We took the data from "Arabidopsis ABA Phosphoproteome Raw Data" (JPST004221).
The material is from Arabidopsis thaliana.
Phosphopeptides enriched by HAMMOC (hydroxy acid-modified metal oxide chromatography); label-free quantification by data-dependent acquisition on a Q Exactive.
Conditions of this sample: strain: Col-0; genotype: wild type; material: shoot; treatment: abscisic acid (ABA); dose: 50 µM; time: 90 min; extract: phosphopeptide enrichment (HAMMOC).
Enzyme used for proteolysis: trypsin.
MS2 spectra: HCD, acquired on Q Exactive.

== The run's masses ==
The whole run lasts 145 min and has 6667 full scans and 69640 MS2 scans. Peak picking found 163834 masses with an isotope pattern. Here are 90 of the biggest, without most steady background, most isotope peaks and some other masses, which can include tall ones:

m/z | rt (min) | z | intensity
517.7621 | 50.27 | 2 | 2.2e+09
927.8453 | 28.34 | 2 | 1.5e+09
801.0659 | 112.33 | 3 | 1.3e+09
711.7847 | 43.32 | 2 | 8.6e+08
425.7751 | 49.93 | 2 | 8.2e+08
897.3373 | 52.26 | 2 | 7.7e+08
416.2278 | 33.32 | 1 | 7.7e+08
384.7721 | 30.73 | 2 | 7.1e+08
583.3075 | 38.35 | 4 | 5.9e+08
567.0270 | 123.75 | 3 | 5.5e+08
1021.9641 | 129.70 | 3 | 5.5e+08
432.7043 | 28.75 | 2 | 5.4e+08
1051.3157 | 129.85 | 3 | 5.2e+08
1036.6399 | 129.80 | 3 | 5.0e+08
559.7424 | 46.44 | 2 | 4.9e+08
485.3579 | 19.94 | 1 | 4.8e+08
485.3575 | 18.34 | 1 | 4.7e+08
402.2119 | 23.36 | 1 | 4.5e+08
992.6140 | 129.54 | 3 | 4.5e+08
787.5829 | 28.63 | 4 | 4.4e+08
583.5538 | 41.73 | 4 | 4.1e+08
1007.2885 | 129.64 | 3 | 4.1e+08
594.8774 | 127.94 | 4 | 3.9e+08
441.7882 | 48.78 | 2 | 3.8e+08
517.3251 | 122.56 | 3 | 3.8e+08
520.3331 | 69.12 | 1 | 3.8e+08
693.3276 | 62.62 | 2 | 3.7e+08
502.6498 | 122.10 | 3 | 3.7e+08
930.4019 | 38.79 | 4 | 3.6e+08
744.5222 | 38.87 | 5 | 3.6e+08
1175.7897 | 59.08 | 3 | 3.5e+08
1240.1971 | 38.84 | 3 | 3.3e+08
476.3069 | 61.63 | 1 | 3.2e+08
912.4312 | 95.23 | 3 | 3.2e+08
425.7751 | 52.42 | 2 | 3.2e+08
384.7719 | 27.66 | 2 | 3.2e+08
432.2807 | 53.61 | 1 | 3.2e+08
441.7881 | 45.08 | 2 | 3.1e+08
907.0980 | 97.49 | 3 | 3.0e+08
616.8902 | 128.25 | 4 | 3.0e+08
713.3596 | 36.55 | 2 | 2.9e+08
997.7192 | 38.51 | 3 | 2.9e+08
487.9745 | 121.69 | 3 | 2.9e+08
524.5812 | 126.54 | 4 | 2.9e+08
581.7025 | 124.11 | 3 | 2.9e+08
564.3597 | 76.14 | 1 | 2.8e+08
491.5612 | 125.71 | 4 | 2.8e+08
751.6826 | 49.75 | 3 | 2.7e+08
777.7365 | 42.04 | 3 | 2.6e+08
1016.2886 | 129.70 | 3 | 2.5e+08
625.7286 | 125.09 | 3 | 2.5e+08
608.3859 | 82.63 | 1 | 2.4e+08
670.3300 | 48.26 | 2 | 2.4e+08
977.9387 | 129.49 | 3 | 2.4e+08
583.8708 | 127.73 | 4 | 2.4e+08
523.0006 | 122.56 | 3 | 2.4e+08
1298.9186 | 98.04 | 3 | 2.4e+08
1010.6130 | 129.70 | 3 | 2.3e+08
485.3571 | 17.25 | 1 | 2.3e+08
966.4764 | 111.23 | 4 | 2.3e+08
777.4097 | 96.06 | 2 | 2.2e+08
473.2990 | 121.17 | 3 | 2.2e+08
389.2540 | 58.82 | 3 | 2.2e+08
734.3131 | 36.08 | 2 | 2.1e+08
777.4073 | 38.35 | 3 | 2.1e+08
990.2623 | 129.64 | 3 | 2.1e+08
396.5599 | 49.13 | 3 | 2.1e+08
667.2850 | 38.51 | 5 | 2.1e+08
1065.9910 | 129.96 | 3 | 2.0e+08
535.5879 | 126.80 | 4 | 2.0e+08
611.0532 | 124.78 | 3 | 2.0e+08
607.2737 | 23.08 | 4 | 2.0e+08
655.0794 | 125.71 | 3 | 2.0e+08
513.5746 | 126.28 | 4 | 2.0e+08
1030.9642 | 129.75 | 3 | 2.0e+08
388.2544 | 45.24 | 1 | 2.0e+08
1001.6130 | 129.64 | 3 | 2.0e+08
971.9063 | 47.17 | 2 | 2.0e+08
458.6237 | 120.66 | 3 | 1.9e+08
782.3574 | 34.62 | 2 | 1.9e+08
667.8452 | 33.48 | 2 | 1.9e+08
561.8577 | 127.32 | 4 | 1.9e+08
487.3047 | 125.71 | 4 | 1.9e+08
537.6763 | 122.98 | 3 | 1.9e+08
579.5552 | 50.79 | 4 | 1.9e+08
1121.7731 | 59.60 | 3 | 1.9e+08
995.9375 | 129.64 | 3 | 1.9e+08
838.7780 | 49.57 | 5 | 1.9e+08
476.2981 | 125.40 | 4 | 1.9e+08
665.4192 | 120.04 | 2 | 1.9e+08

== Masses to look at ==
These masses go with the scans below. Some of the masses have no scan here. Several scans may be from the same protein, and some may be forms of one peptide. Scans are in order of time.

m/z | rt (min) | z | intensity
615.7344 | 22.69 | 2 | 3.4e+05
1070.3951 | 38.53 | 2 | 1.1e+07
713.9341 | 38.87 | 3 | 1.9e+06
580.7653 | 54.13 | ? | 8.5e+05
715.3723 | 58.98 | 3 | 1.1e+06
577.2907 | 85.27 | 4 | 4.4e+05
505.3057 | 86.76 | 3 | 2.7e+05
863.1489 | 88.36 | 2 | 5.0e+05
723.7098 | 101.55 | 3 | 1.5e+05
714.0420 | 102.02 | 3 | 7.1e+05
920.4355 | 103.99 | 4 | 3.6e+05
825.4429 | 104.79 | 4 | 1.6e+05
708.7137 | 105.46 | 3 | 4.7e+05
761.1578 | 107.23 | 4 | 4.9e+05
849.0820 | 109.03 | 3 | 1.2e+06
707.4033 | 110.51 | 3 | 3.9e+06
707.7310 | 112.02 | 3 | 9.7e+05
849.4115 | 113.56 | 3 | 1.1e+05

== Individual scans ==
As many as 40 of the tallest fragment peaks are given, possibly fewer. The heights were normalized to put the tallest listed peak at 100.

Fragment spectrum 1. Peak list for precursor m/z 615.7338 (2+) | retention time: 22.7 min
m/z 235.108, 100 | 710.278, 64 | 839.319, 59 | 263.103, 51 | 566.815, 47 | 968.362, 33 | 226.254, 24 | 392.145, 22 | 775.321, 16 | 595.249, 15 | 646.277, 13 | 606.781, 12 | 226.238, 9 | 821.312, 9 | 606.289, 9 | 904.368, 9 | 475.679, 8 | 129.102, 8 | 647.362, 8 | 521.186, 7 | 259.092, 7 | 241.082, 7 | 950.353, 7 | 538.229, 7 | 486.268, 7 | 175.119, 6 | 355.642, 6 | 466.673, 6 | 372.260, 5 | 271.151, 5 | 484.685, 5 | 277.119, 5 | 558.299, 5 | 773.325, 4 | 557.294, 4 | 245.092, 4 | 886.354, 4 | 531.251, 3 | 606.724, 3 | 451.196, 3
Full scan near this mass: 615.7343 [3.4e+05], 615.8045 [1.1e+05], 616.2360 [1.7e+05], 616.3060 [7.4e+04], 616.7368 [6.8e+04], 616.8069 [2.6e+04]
Assigned peaks:
mz,ion
175.119,y1
235.108,a2
241.082,internal EE-H2O
245.092,b2-H2O
259.092,internal EE
263.103,b2
277.119,internal FE
355.642,y6^2
392.145,b3
451.196,y3
475.679,y8-H2O^2
484.685,y8^2
521.186,b4
531.251,y5-CH4SO
538.229,y4
595.249,y5
606.724,precursor-H2O^2
646.277,y6-CH4SO
710.278,y6
775.321,y7-CH4SO
821.312,y7-H2O
839.319,y7
904.368,y8-CH4SO
950.353,y8-H2O
968.362,y8
ID: DFEEN(+0.98)GSM(+15.99)ER (0.99)
Source protein: V-type proton ATPase subunit B3 (VHA-B3, Q8W4E2) (or a close relative)

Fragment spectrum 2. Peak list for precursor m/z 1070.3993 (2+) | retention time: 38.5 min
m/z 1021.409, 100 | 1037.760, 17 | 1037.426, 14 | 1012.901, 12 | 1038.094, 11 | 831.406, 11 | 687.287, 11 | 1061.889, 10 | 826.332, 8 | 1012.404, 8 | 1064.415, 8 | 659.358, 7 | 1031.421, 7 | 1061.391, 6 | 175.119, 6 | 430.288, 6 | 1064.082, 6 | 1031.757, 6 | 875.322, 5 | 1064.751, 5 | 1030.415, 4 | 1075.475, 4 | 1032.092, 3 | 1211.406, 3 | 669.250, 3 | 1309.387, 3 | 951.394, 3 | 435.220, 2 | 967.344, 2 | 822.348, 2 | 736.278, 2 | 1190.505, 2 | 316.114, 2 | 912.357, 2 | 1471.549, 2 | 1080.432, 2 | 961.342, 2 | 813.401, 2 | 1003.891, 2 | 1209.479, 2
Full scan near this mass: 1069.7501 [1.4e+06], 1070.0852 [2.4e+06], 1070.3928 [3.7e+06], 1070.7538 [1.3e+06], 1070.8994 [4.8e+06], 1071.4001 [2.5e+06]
Assigned peaks:
mz,ion
175.119,y1
430.288,y3
659.358,y5
669.250,b6
687.287,y12-H3PO4^2
736.278,y12^2
813.401,y7-H2O
826.332,y14-H3PO4^2
831.406,y7
875.322,y14^2
912.357,y16-H3PO4^2
961.342,y16^2
967.344,b9-H3PO4
1021.409,precursor-H3PO4^2
1061.391,precursor-H2O^2
1061.889,precursor-NH3^2
1075.475,y9
1190.505,y10
1211.406,b11-H3PO4
1309.387,b11
1471.549,y12
ID: AFGDYDNS(+79.97)DEDGDNDVRR (0.99)
Source protein: AT5g64160/MHJ24_14 (MHJ24.14, Q94C20)

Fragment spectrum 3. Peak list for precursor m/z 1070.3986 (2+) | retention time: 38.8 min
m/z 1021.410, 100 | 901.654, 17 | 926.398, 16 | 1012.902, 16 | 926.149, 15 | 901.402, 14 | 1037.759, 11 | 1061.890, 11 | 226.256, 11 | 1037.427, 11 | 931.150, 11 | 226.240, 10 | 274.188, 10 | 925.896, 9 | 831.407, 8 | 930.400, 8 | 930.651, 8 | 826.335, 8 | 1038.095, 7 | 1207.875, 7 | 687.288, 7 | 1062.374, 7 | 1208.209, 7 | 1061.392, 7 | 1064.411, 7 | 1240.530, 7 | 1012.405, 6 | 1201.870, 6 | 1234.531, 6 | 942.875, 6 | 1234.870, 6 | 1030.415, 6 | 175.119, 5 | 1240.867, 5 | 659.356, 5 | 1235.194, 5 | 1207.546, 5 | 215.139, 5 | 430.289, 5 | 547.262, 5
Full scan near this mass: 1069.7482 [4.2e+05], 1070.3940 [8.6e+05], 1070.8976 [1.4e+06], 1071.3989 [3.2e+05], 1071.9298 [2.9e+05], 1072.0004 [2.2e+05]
The same precursor as scan 2 and at about the same time. Shared peaks include that scan's y1, y3, y5 and y7.
Assigned peaks:
mz,ion
175.119,y1
430.289,y3
659.356,y5
687.288,y12-H3PO4^2
826.335,y14-H3PO4^2
831.407,y7
1021.410,precursor-H3PO4^2
1061.392,precursor-H2O^2
1061.890,precursor-NH3^2
ID: AFGDYDNS(+79.97)DEDGDNDVRR (0.90)
Source protein: AT5g64160/MHJ24_14 (MHJ24.14, Q94C20)

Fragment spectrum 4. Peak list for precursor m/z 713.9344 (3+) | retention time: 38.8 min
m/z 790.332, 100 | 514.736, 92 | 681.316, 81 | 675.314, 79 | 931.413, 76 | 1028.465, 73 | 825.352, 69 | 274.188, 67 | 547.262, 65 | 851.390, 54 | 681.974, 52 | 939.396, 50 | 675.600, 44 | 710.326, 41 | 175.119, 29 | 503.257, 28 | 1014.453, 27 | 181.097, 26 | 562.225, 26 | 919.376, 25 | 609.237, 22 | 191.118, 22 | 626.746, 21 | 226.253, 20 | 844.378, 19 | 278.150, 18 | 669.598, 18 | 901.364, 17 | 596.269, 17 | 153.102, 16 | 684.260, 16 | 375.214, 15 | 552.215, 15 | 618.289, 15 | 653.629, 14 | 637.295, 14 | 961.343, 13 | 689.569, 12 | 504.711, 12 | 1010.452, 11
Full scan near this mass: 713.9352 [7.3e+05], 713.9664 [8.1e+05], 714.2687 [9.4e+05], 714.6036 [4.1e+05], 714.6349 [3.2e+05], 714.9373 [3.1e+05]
Assigned peaks:
mz,ion
175.119,y1
274.188,y2
375.214,b3
503.257,y4
504.711,b9-H3PO4^2
547.262,b5
552.215,y10-H3PO4^2
562.225,b10-H3PO4^2
609.237,y11-H3PO4^2
618.289,y5
626.746,b11-H3PO4^2
684.260,b12-H3PO4^2
710.326,b6
790.332,y7
825.352,b7
901.364,y8-H2O
919.376,y8
939.396,b8
ID: RAFGDYDNS(+79.97)DEDGDNDVR (0.99)
Source protein: AT5g64160/MHJ24_14 (MHJ24.14, Q94C20)

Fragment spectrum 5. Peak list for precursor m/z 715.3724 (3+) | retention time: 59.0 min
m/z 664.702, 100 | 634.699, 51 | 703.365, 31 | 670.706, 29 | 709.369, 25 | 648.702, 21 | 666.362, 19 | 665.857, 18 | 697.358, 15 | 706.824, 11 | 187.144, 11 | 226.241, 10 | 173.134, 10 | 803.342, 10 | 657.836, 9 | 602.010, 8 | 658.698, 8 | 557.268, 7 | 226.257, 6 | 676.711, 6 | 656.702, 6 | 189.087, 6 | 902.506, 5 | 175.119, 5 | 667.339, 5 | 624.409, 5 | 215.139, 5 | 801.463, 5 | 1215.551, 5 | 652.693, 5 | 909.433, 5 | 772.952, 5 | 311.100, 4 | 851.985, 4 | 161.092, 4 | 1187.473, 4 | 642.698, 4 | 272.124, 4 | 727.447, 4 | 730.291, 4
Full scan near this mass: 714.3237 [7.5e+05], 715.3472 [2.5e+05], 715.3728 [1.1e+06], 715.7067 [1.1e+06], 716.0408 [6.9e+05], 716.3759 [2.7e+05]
Assigned peaks: no assignments
ID: unassigned

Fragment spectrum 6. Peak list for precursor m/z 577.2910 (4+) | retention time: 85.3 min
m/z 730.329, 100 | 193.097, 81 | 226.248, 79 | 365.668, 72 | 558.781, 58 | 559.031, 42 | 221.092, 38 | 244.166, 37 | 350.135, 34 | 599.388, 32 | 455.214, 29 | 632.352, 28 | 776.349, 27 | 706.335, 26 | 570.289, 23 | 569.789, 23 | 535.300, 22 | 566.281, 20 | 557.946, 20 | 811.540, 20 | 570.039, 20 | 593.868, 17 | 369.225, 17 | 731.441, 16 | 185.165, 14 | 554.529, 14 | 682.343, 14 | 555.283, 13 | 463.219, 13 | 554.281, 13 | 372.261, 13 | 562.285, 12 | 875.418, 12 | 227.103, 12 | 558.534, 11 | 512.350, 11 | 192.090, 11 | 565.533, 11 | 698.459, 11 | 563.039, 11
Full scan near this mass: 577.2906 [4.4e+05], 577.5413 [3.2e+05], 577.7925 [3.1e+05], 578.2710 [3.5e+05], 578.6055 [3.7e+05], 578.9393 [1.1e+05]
Assigned peaks: no assignments
ID: unidentified

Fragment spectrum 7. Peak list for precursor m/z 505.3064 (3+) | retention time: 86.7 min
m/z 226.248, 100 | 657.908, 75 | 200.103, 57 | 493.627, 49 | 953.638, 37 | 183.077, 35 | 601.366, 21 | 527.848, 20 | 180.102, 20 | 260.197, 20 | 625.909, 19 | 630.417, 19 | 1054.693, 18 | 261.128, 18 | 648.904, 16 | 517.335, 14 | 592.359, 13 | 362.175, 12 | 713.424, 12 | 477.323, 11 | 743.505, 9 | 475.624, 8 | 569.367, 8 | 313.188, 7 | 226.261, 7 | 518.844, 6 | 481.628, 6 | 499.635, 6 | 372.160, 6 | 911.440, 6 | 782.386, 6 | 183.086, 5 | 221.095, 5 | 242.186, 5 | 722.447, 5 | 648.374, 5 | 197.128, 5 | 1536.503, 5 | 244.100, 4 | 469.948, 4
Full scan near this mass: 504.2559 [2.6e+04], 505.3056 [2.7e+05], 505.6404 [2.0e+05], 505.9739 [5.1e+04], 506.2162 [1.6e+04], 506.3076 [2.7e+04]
Assigned peaks:
mz,ion
183.077,b2-NH3
200.103,b2
242.186,y2-H2O
260.197,y2
261.128,internal LM(+15.99)
313.188,b3
362.175,internal LM(+15.99)T
477.323,y8^2
481.628,y12^3
499.635,precursor-NH3^3
517.335,y4
518.844,y9-H2O^2
527.848,y9^2
569.367,y10-CH4SO^2
592.359,y10-H2O^2
601.366,y10^2
625.909,y11-CH4SO^2
630.417,y5
648.904,y11-H2O^2
657.908,y11^2
713.424,y12-NH3^2
743.505,y6
953.638,y8
1054.693,y9
ID: AQLM(+15.99)TPLLLKELK (0.99)
Source protein: Large ribosomal subunit protein bL9c (RPL9, P25864)

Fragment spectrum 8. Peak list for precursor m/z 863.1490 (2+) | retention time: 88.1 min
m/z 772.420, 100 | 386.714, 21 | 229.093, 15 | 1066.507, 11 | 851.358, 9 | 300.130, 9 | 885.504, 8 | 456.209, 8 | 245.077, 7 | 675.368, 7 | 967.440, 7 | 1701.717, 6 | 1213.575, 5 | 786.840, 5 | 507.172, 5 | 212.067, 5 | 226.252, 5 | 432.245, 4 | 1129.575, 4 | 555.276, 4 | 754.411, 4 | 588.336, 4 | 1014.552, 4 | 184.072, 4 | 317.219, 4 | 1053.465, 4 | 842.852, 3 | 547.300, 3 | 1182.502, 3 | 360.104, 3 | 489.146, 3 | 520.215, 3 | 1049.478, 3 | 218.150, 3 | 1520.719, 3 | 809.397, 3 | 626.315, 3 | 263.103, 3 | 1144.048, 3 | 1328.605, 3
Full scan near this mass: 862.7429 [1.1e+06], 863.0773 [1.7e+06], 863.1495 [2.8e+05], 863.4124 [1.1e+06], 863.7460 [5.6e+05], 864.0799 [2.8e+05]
Assigned peaks: no assignments
ID: no confident match
Several fragments fit a peptide of similar m/z: NNAGYPHNVVFDEDEIPSGVDVAK, 3+, precursor 862.74. Ions: y2 218.150, b2 229.093, b3 300.130, y3 317.219, y4 432.245, b5 520.215, y6 588.336, y7 675.368, y8 772.420, y9 885.504, b9 967.440, y10 1014.552, b10 1066.507, y11 1129.575, b11 1213.575, b12 1328.605, y14 1520.719, b15 1701.717

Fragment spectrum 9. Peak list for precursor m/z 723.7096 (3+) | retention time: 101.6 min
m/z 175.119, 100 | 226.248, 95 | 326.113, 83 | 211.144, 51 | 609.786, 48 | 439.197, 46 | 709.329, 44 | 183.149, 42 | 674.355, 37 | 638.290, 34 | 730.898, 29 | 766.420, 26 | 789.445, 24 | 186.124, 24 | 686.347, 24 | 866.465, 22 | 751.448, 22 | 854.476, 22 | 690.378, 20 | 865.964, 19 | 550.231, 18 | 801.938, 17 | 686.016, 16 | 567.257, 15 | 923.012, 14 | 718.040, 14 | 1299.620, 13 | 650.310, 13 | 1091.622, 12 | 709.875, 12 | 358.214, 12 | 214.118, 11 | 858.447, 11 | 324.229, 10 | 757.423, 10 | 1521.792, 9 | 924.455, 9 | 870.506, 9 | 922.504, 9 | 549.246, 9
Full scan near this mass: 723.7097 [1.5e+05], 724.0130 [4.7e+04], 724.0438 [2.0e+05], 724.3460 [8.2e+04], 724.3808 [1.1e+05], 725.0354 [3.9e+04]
Assigned peaks:
mz,ion
175.119,y1
183.149,a2
211.144,b2
324.229,b3
326.113,y2
358.214,internal PLF
439.197,y3
549.246,y4-H2O
550.231,y4-NH3
567.257,y4
638.290,y5
650.310,y11^2
674.355,b13^2
686.016,y19^3
686.347,y19^3+i
709.329,y6
718.040,precursor-NH3^3
730.898,b14^2
757.423,b8
766.420,b15^2
801.938,b16^2
865.964,b17^2
866.465,b17^2+i
870.506,b9
922.504,b18^2
923.012,b18^2+i
1299.620,y11
ID: IPLFSAAGLPHNEIAAQIC(+47.98)R (0.90)
Source protein: V-type proton ATPase subunit B3 (VHA-B3, Q8W4E2) (or a close relative)

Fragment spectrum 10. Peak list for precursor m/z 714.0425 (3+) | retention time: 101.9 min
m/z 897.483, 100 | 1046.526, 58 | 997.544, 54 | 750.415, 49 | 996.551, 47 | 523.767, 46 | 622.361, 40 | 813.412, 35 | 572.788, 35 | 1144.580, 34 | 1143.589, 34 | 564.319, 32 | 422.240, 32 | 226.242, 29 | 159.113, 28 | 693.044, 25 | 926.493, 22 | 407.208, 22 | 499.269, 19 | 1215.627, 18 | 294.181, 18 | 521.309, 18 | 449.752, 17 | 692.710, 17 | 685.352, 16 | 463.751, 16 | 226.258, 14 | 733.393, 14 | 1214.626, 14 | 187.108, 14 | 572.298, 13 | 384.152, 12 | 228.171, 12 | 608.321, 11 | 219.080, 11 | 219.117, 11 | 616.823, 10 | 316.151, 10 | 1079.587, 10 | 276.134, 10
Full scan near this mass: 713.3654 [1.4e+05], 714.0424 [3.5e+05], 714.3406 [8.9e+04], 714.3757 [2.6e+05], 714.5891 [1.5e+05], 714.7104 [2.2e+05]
Assigned peaks:
mz,ion
219.080,internal AM(+15.99)
228.171,b2
276.134,internal FQ
294.181,y2
407.208,b7^2
422.240,y4
463.751,b8^2
499.269,b9^2
521.309,y5
572.298,y10^2
572.788,b10^2
622.361,y6
685.352,b6
692.710,precursor-CH4SO^3
693.044,precursor-CH4SO^3+i
733.393,y7-NH3
750.415,y7
813.412,b7
897.483,y8
926.493,b8
996.551,y9
1079.587,y10-CH4SO
1143.589,y10
1214.626,y11
1215.627,y11+i
ID: VKEEAQQLAM(+15.99)VFQTVGAFK (0.99)
Source protein: Large ribosomal subunit protein bL9c (RPL9, P25864)

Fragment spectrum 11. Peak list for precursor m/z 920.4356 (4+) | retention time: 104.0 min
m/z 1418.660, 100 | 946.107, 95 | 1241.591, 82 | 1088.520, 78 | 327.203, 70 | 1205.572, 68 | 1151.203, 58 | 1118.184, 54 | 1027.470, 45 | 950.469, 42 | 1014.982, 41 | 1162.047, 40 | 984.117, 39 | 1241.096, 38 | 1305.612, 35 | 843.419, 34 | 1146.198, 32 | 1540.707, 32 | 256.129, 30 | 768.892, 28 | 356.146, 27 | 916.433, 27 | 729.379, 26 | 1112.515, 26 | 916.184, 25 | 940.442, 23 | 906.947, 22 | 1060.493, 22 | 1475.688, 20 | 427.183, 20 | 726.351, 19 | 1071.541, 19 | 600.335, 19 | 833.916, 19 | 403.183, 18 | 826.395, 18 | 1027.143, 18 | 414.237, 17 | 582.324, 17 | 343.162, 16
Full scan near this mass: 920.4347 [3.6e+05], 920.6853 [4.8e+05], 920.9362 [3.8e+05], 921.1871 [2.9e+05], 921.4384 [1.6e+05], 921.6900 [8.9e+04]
Assigned peaks:
mz,ion
327.203,b3
343.162,internal VEN
356.146,internal PEE
403.183,internal SSVE
414.237,b4
427.183,internal PEEA
582.324,b6-H2O
600.335,b6
729.379,b7
768.892,y15^2
826.395,b8-NH3
843.419,b8
906.947,y17^2
916.184,precursor-NH3^4
916.433,precursor-NH3^4+i
946.107,y26^3
950.469,y18^2
984.117,y27^3
1014.982,y19^2
1027.143,y28^3
1027.470,y28^3+i
1071.541,y10
1088.520,y20^2
1118.184,y31^3
1151.203,y32^3
1162.047,y21^2
1205.572,y22^2
1241.096,y23^2
1241.591,y23^2+i
1305.612,y24^2
1418.660,y26^2
1475.688,y27^2
ID: VQVSSVENPEEASFFESFEGAHSLHDLSSSIANK (0.90)
Source protein: 3'(2'),5'-bisphosphate nucleotidase 1 (SAL1, Q42546)

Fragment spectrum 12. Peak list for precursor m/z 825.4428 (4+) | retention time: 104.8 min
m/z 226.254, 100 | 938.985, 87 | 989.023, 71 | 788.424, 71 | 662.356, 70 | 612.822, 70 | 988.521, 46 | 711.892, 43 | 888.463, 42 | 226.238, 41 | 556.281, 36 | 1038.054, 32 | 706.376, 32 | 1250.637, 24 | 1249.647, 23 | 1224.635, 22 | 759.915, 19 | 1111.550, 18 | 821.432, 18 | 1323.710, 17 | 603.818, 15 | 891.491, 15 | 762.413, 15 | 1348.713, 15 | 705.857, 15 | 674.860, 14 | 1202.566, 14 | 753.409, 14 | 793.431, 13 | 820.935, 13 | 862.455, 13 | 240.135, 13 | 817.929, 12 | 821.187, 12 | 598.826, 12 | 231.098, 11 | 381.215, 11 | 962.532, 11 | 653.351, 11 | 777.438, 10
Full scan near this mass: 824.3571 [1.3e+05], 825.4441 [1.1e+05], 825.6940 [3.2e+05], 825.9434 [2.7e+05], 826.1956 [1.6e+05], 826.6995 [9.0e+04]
Assigned peaks:
mz,ion
231.098,internal TE
240.135,b2-H2O
381.215,y3
556.281,b10^2
603.818,b11-H2O^2
612.822,b11^2
653.351,b12-H2O^2
662.356,b12^2
674.860,y13^2
706.376,y6
711.892,b13^2
753.409,b14-H2O^2
759.915,y15^2
762.413,b14^2
788.424,y16^2
817.929,b15-H2O^2
820.935,precursor-H2O^4
821.187,precursor-NH3^4
821.432,precursor-NH3^4+i
862.455,b16^2
888.463,y18^2
891.491,y8
938.985,y19^2
962.532,y9
988.521,y20^2
989.023,y20^2+i
1038.054,y21^2
1111.550,b10
1224.635,b11
1249.647,y12
1323.710,b12
1348.713,y13
ID: EKIW(+3.99)DHVAGAIVVTEAGGIVTDAAGKPLDFSK (0.35)
Source protein: 3'(2'),5'-bisphosphate nucleotidase 1 (SAL1, Q42546), if the peptide is right

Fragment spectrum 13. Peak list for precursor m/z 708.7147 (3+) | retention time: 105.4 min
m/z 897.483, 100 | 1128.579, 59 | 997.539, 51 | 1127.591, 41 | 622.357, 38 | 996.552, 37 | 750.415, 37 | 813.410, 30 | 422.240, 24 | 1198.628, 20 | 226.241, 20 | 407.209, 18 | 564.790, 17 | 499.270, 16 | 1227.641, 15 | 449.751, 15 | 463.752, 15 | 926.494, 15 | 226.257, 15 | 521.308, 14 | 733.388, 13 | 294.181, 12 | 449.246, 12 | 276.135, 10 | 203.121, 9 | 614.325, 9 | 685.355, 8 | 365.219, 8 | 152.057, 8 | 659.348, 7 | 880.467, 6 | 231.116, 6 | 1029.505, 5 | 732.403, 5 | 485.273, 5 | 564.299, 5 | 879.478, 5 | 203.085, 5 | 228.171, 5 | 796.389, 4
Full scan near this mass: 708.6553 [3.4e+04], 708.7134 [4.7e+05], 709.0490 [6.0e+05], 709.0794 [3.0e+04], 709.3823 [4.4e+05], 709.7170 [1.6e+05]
Compared with scan 10, this peptide measures about 15.98 Da lighter. Recurring here: that scan's b9^2, y2, y4, y5, y6, y7, y8 and y9. Moved by the same mass, divided by the ion's charge: that scan's b10^2 to 564.790, y10 to 1127.591, y10^2 to 564.299, y11 to 1198.628.
Assigned peaks:
mz,ion
203.085,internal AM
203.121,internal MV-CO
228.171,b2
231.116,internal MV
276.135,internal FQ
294.181,y2
365.219,y3
407.209,b7^2
422.240,y4
449.246,y8^2
463.752,b8^2
499.270,b9^2
521.308,y5
564.299,y10^2
564.790,b10^2
614.325,b11^2
622.357,y6
685.355,b6
732.403,y7-H2O
733.388,y7-NH3
750.415,y7
796.389,b7-NH3
813.410,b7
879.478,y8-H2O
897.483,y8
926.494,b8
996.552,y9
997.539,b9
1127.591,y10
1128.579,b10
1198.628,y11
1227.641,b11
ID: VKEEAQQLAMVFQTVGAFK (0.99)
Source protein: Large ribosomal subunit protein bL9c (RPL9, P25864)

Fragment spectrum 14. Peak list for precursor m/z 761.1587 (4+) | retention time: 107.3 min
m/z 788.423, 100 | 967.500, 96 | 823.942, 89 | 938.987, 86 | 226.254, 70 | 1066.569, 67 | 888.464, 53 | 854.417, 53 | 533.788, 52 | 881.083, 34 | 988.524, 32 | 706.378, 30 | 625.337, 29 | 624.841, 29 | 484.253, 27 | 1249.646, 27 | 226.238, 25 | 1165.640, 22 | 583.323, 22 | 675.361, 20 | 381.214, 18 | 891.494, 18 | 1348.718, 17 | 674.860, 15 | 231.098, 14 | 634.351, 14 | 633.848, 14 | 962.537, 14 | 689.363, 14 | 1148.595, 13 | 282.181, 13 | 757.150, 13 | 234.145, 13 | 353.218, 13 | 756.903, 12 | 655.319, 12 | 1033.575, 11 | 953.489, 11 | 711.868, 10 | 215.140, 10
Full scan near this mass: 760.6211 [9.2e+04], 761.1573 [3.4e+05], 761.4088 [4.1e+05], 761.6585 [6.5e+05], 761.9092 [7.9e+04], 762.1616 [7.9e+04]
Assigned peaks:
mz,ion
231.098,internal TE
234.145,y2
381.214,y3
484.253,b9^2
533.788,b10^2
583.323,b11^2
624.841,b12-H2O^2
625.337,b12-H2O^2+i
633.848,b12^2
634.351,b12^2+i
655.319,b5
674.860,y13^2
675.361,y13^2+i
706.378,y6
756.903,precursor-NH3^4
757.150,precursor-NH3^4+i
788.423,y16^2
823.942,y17^2
854.417,b8
888.464,y18^2
891.494,y8
938.987,y19^2
962.537,y9
967.500,b9
988.524,y20^2
1033.575,y10
1066.569,b10
1148.595,y11
1165.640,b11
1249.646,y12
1348.718,y13
ID: IW(+3.99)DHVAGAIVVTEAGGIVTDAAGKPLDFSK (0.85)
Source protein: 3'(2'),5'-bisphosphate nucleotidase 1 (SAL1, Q42546)

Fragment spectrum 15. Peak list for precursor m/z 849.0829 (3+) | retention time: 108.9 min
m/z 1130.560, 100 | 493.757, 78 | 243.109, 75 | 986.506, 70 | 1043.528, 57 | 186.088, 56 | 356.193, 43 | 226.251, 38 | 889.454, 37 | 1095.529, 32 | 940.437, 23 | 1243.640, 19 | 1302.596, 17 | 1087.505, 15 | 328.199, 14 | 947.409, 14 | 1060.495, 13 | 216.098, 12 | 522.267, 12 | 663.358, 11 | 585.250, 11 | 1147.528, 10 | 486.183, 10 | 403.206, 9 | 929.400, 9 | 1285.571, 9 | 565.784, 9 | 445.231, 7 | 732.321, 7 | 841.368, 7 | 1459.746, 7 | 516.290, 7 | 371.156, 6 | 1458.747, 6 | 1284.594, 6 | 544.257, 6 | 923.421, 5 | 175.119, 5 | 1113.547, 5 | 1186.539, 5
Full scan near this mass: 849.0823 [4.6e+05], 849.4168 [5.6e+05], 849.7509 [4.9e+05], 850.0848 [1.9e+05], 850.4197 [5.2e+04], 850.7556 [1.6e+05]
Assigned peaks:
mz,ion
175.119,y1
186.088,b2
216.098,internal SQ
243.109,b3
328.199,a4
356.193,b4
371.156,internal PSAD
403.206,y3
445.231,y7^2
486.183,internal PSADD
493.757,y8^2
516.290,y4
522.267,y9^2
565.784,y10^2
585.250,internal PSADDV
663.358,y5
841.368,b9
889.454,y7
940.437,b10
986.506,y8
1043.528,y9
1087.505,b11
1095.529,y20^2
1130.560,y10
1243.640,y11
1284.594,b13-H2O
1285.571,b13-NH3
1302.596,b13
1458.747,y13
1459.746,y13+i
ID: NAGLPSADDVFSQISGPPEFLNNR (0.99)
Source protein: AT5g64160/MHJ24_14 (MHJ24.14, Q94C20)

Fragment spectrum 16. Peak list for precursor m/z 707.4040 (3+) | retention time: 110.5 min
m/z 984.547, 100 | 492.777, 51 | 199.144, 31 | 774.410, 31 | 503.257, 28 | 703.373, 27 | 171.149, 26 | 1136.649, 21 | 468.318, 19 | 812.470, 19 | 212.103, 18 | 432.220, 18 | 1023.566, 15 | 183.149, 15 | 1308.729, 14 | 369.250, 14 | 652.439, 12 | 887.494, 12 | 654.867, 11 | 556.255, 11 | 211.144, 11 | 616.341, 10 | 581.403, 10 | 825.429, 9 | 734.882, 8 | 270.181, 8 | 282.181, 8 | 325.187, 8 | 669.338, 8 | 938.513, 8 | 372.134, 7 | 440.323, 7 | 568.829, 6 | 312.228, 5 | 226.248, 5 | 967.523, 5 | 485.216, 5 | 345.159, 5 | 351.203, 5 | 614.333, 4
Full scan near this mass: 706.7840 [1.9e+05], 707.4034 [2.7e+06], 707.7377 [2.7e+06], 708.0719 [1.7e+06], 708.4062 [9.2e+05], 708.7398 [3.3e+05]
Assigned peaks:
mz,ion
171.149,a2
183.149,internal LP-CO
199.144,b2
211.144,internal LP
212.103,internal PN
270.181,internal VLG
282.181,internal PLA
312.228,b3
325.187,internal PNL
345.159,internal LAC(+57.02)
369.250,b4
372.134,internal C(+57.02)PN
432.220,y4
440.323,a5
468.318,b5
485.216,internal C(+57.02)PNL
492.777,y10^2
503.257,y5
581.403,b6
616.341,y6
652.439,b7
654.867,y13^2
703.373,y7
734.882,y14^2
774.410,y8
812.470,b8
887.494,y9
967.523,y10-NH3
984.547,y10
1023.566,b10
1136.649,b11
1308.729,y13
ID: VVLGVLAC(+57.02)PNLPLASIAGNNK (0.99)
Source protein: 3'(2'),5'-bisphosphate nucleotidase 1 (SAL1, Q42546)

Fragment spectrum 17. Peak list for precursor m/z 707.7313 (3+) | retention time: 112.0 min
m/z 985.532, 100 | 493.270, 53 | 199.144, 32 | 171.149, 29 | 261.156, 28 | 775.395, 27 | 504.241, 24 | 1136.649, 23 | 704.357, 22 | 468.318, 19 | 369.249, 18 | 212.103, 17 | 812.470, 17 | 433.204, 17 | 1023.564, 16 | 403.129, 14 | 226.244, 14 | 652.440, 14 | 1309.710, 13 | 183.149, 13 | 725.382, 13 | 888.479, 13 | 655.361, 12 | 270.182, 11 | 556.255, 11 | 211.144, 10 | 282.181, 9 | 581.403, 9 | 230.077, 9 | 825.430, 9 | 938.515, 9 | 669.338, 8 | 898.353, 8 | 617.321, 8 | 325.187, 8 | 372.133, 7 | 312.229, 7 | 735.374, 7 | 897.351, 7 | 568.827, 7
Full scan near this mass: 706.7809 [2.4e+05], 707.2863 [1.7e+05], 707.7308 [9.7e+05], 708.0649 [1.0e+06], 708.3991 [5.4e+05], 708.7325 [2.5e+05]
Compared with scan 16, the neutral mass is about 0.98 Da heavier. The peaks in common include that scan's b3, b4, b5, b6, b7, b8, b10 and b11. Moved by the same mass: that scan's y4 to 433.204, y5 to 504.241, y6 to 617.321, y7 to 704.357, y8 to 775.395.
Assigned peaks:
mz,ion
171.149,a2
183.149,internal LP-CO
199.144,b2
211.144,internal LP
212.103,internal PN
230.077,internal N(+0.98)N
261.156,y2
270.182,internal VLG
282.181,internal PLA
312.229,b3
325.187,internal PNL
369.249,b4
372.133,internal C(+57.02)PN
433.204,y4
468.318,b5
493.270,y10^2
504.241,y5
581.403,b6
617.321,y6
652.440,b7
655.361,y13^2
704.357,y7
735.374,y14^2
775.395,y8
812.470,b8
888.479,y9
985.532,y10
1023.564,b10
1136.649,b11
1309.710,y13
ID: VVLGVLAC(+57.02)PNLPLASIAGN(+0.98)NK (0.95)
Source protein: 3'(2'),5'-bisphosphate nucleotidase 1 (SAL1, Q42546)

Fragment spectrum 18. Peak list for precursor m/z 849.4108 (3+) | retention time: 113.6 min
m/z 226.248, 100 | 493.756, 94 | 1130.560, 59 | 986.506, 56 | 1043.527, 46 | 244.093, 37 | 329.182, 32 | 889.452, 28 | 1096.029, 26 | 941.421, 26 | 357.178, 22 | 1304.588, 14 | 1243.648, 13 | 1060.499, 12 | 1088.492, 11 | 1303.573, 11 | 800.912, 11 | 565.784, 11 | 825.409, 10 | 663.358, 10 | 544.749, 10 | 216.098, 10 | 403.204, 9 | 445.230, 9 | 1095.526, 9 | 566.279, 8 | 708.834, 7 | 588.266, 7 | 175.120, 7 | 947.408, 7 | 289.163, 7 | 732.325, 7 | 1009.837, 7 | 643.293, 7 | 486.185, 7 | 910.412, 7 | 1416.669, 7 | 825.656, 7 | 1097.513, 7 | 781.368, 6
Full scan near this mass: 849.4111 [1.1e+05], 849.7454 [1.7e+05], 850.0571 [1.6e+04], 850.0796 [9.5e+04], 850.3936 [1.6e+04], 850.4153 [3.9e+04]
Relative to scan 15, this peptide measures about 0.98 Da heavier. Recurring here: scan 15's y7^2, y8, y8^2, y9, y10, y10^2, y11 and y20^2. Moved by the same mass: that scan's b3 to 244.093, b4 to 357.178, b10 to 941.421, b11 to 1088.492, b13 to 1303.573.
Assigned peaks:
mz,ion
175.120,y1
216.098,a3
244.093,b3
289.163,y2
329.182,a4
357.178,b4
403.204,y3
445.230,y7^2
486.185,internal PSADD
493.756,y8^2
565.784,y10^2
663.358,y5
889.452,y7
941.421,b10
986.506,y8
1043.527,y9
1060.499,a11
1088.492,b11
1095.526,y20^2
1130.560,y10
1243.648,y11
1303.573,b13
1416.669,b14
ID: N(+0.98)AGLPSADDVFSQISGPPEFLNNR (0.95)
Source protein: AT5g64160/MHJ24_14 (MHJ24.14, Q94C20)

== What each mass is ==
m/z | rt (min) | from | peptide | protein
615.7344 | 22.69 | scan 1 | DFEEN(+0.98)GSM(+15.99)ER | VHA-B3 (or a close relative)
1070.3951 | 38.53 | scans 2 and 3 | AFGDYDNS(+79.97)DEDGDNDVRR | MHJ24.14
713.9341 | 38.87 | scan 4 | RAFGDYDNS(+79.97)DEDGDNDVR | MHJ24.14
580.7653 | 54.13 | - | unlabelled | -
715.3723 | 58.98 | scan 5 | unlabelled | -
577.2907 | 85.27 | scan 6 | unlabelled | -
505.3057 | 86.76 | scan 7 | AQLM(+15.99)TPLLLKELK | RPL9
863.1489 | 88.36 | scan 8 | unlabelled | -
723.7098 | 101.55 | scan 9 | IPLFSAAGLPHNEIAAQIC(+47.98)R | VHA-B3 (or a close relative)
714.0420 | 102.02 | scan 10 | VKEEAQQLAM(+15.99)VFQTVGAFK | RPL9
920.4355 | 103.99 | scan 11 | VQVSSVENPEEASFFESFEGAHSLHDLSSSIANK | SAL1
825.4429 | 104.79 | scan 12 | EKIW(+3.99)DHVAGAIVVTEAGGIVTDAAGKPLDFSK (only a guess) | SAL1, if the peptide is right
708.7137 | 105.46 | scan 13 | VKEEAQQLAMVFQTVGAFK | RPL9
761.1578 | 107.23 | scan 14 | IW(+3.99)DHVAGAIVVTEAGGIVTDAAGKPLDFSK | SAL1
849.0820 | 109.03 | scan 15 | NAGLPSADDVFSQISGPPEFLNNR | MHJ24.14
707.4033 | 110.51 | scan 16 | VVLGVLAC(+57.02)PNLPLASIAGNNK | SAL1
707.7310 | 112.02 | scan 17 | VVLGVLAC(+57.02)PNLPLASIAGN(+0.98)NK | SAL1
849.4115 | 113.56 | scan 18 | N(+0.98)AGLPSADDVFSQISGPPEFLNNR | MHJ24.14

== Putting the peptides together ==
- Scans 1 and 9: 2 peptides of V-type proton ATPase subunit B3 (VHA-B3, Q8W4E2). These scans cover residues 161-180 and 224-233 of its 487 residues. Each could also come from a close relative.
- Scans 2, 3, 4, 15 and 18: 3 peptides of AT5g64160/MHJ24_14 (MHJ24.14, Q94C20). These scans cover residues 20-38 and 56-79 of its 227 residues.
- Scans 7, 10 and 13: 2 peptides of Large ribosomal subunit protein bL9c (RPL9, P25864). These scans cover residues 85-97 and 110-128 of its 197 residues.
- Scans 11, 14, 16 and 17: 3 peptides of 3'(2'),5'-bisphosphate nucleotidase 1 (SAL1, Q42546). These scans cover residues 160-180, 214-247 and 286-315 of its 353 residues. Scan 12 may belong here too.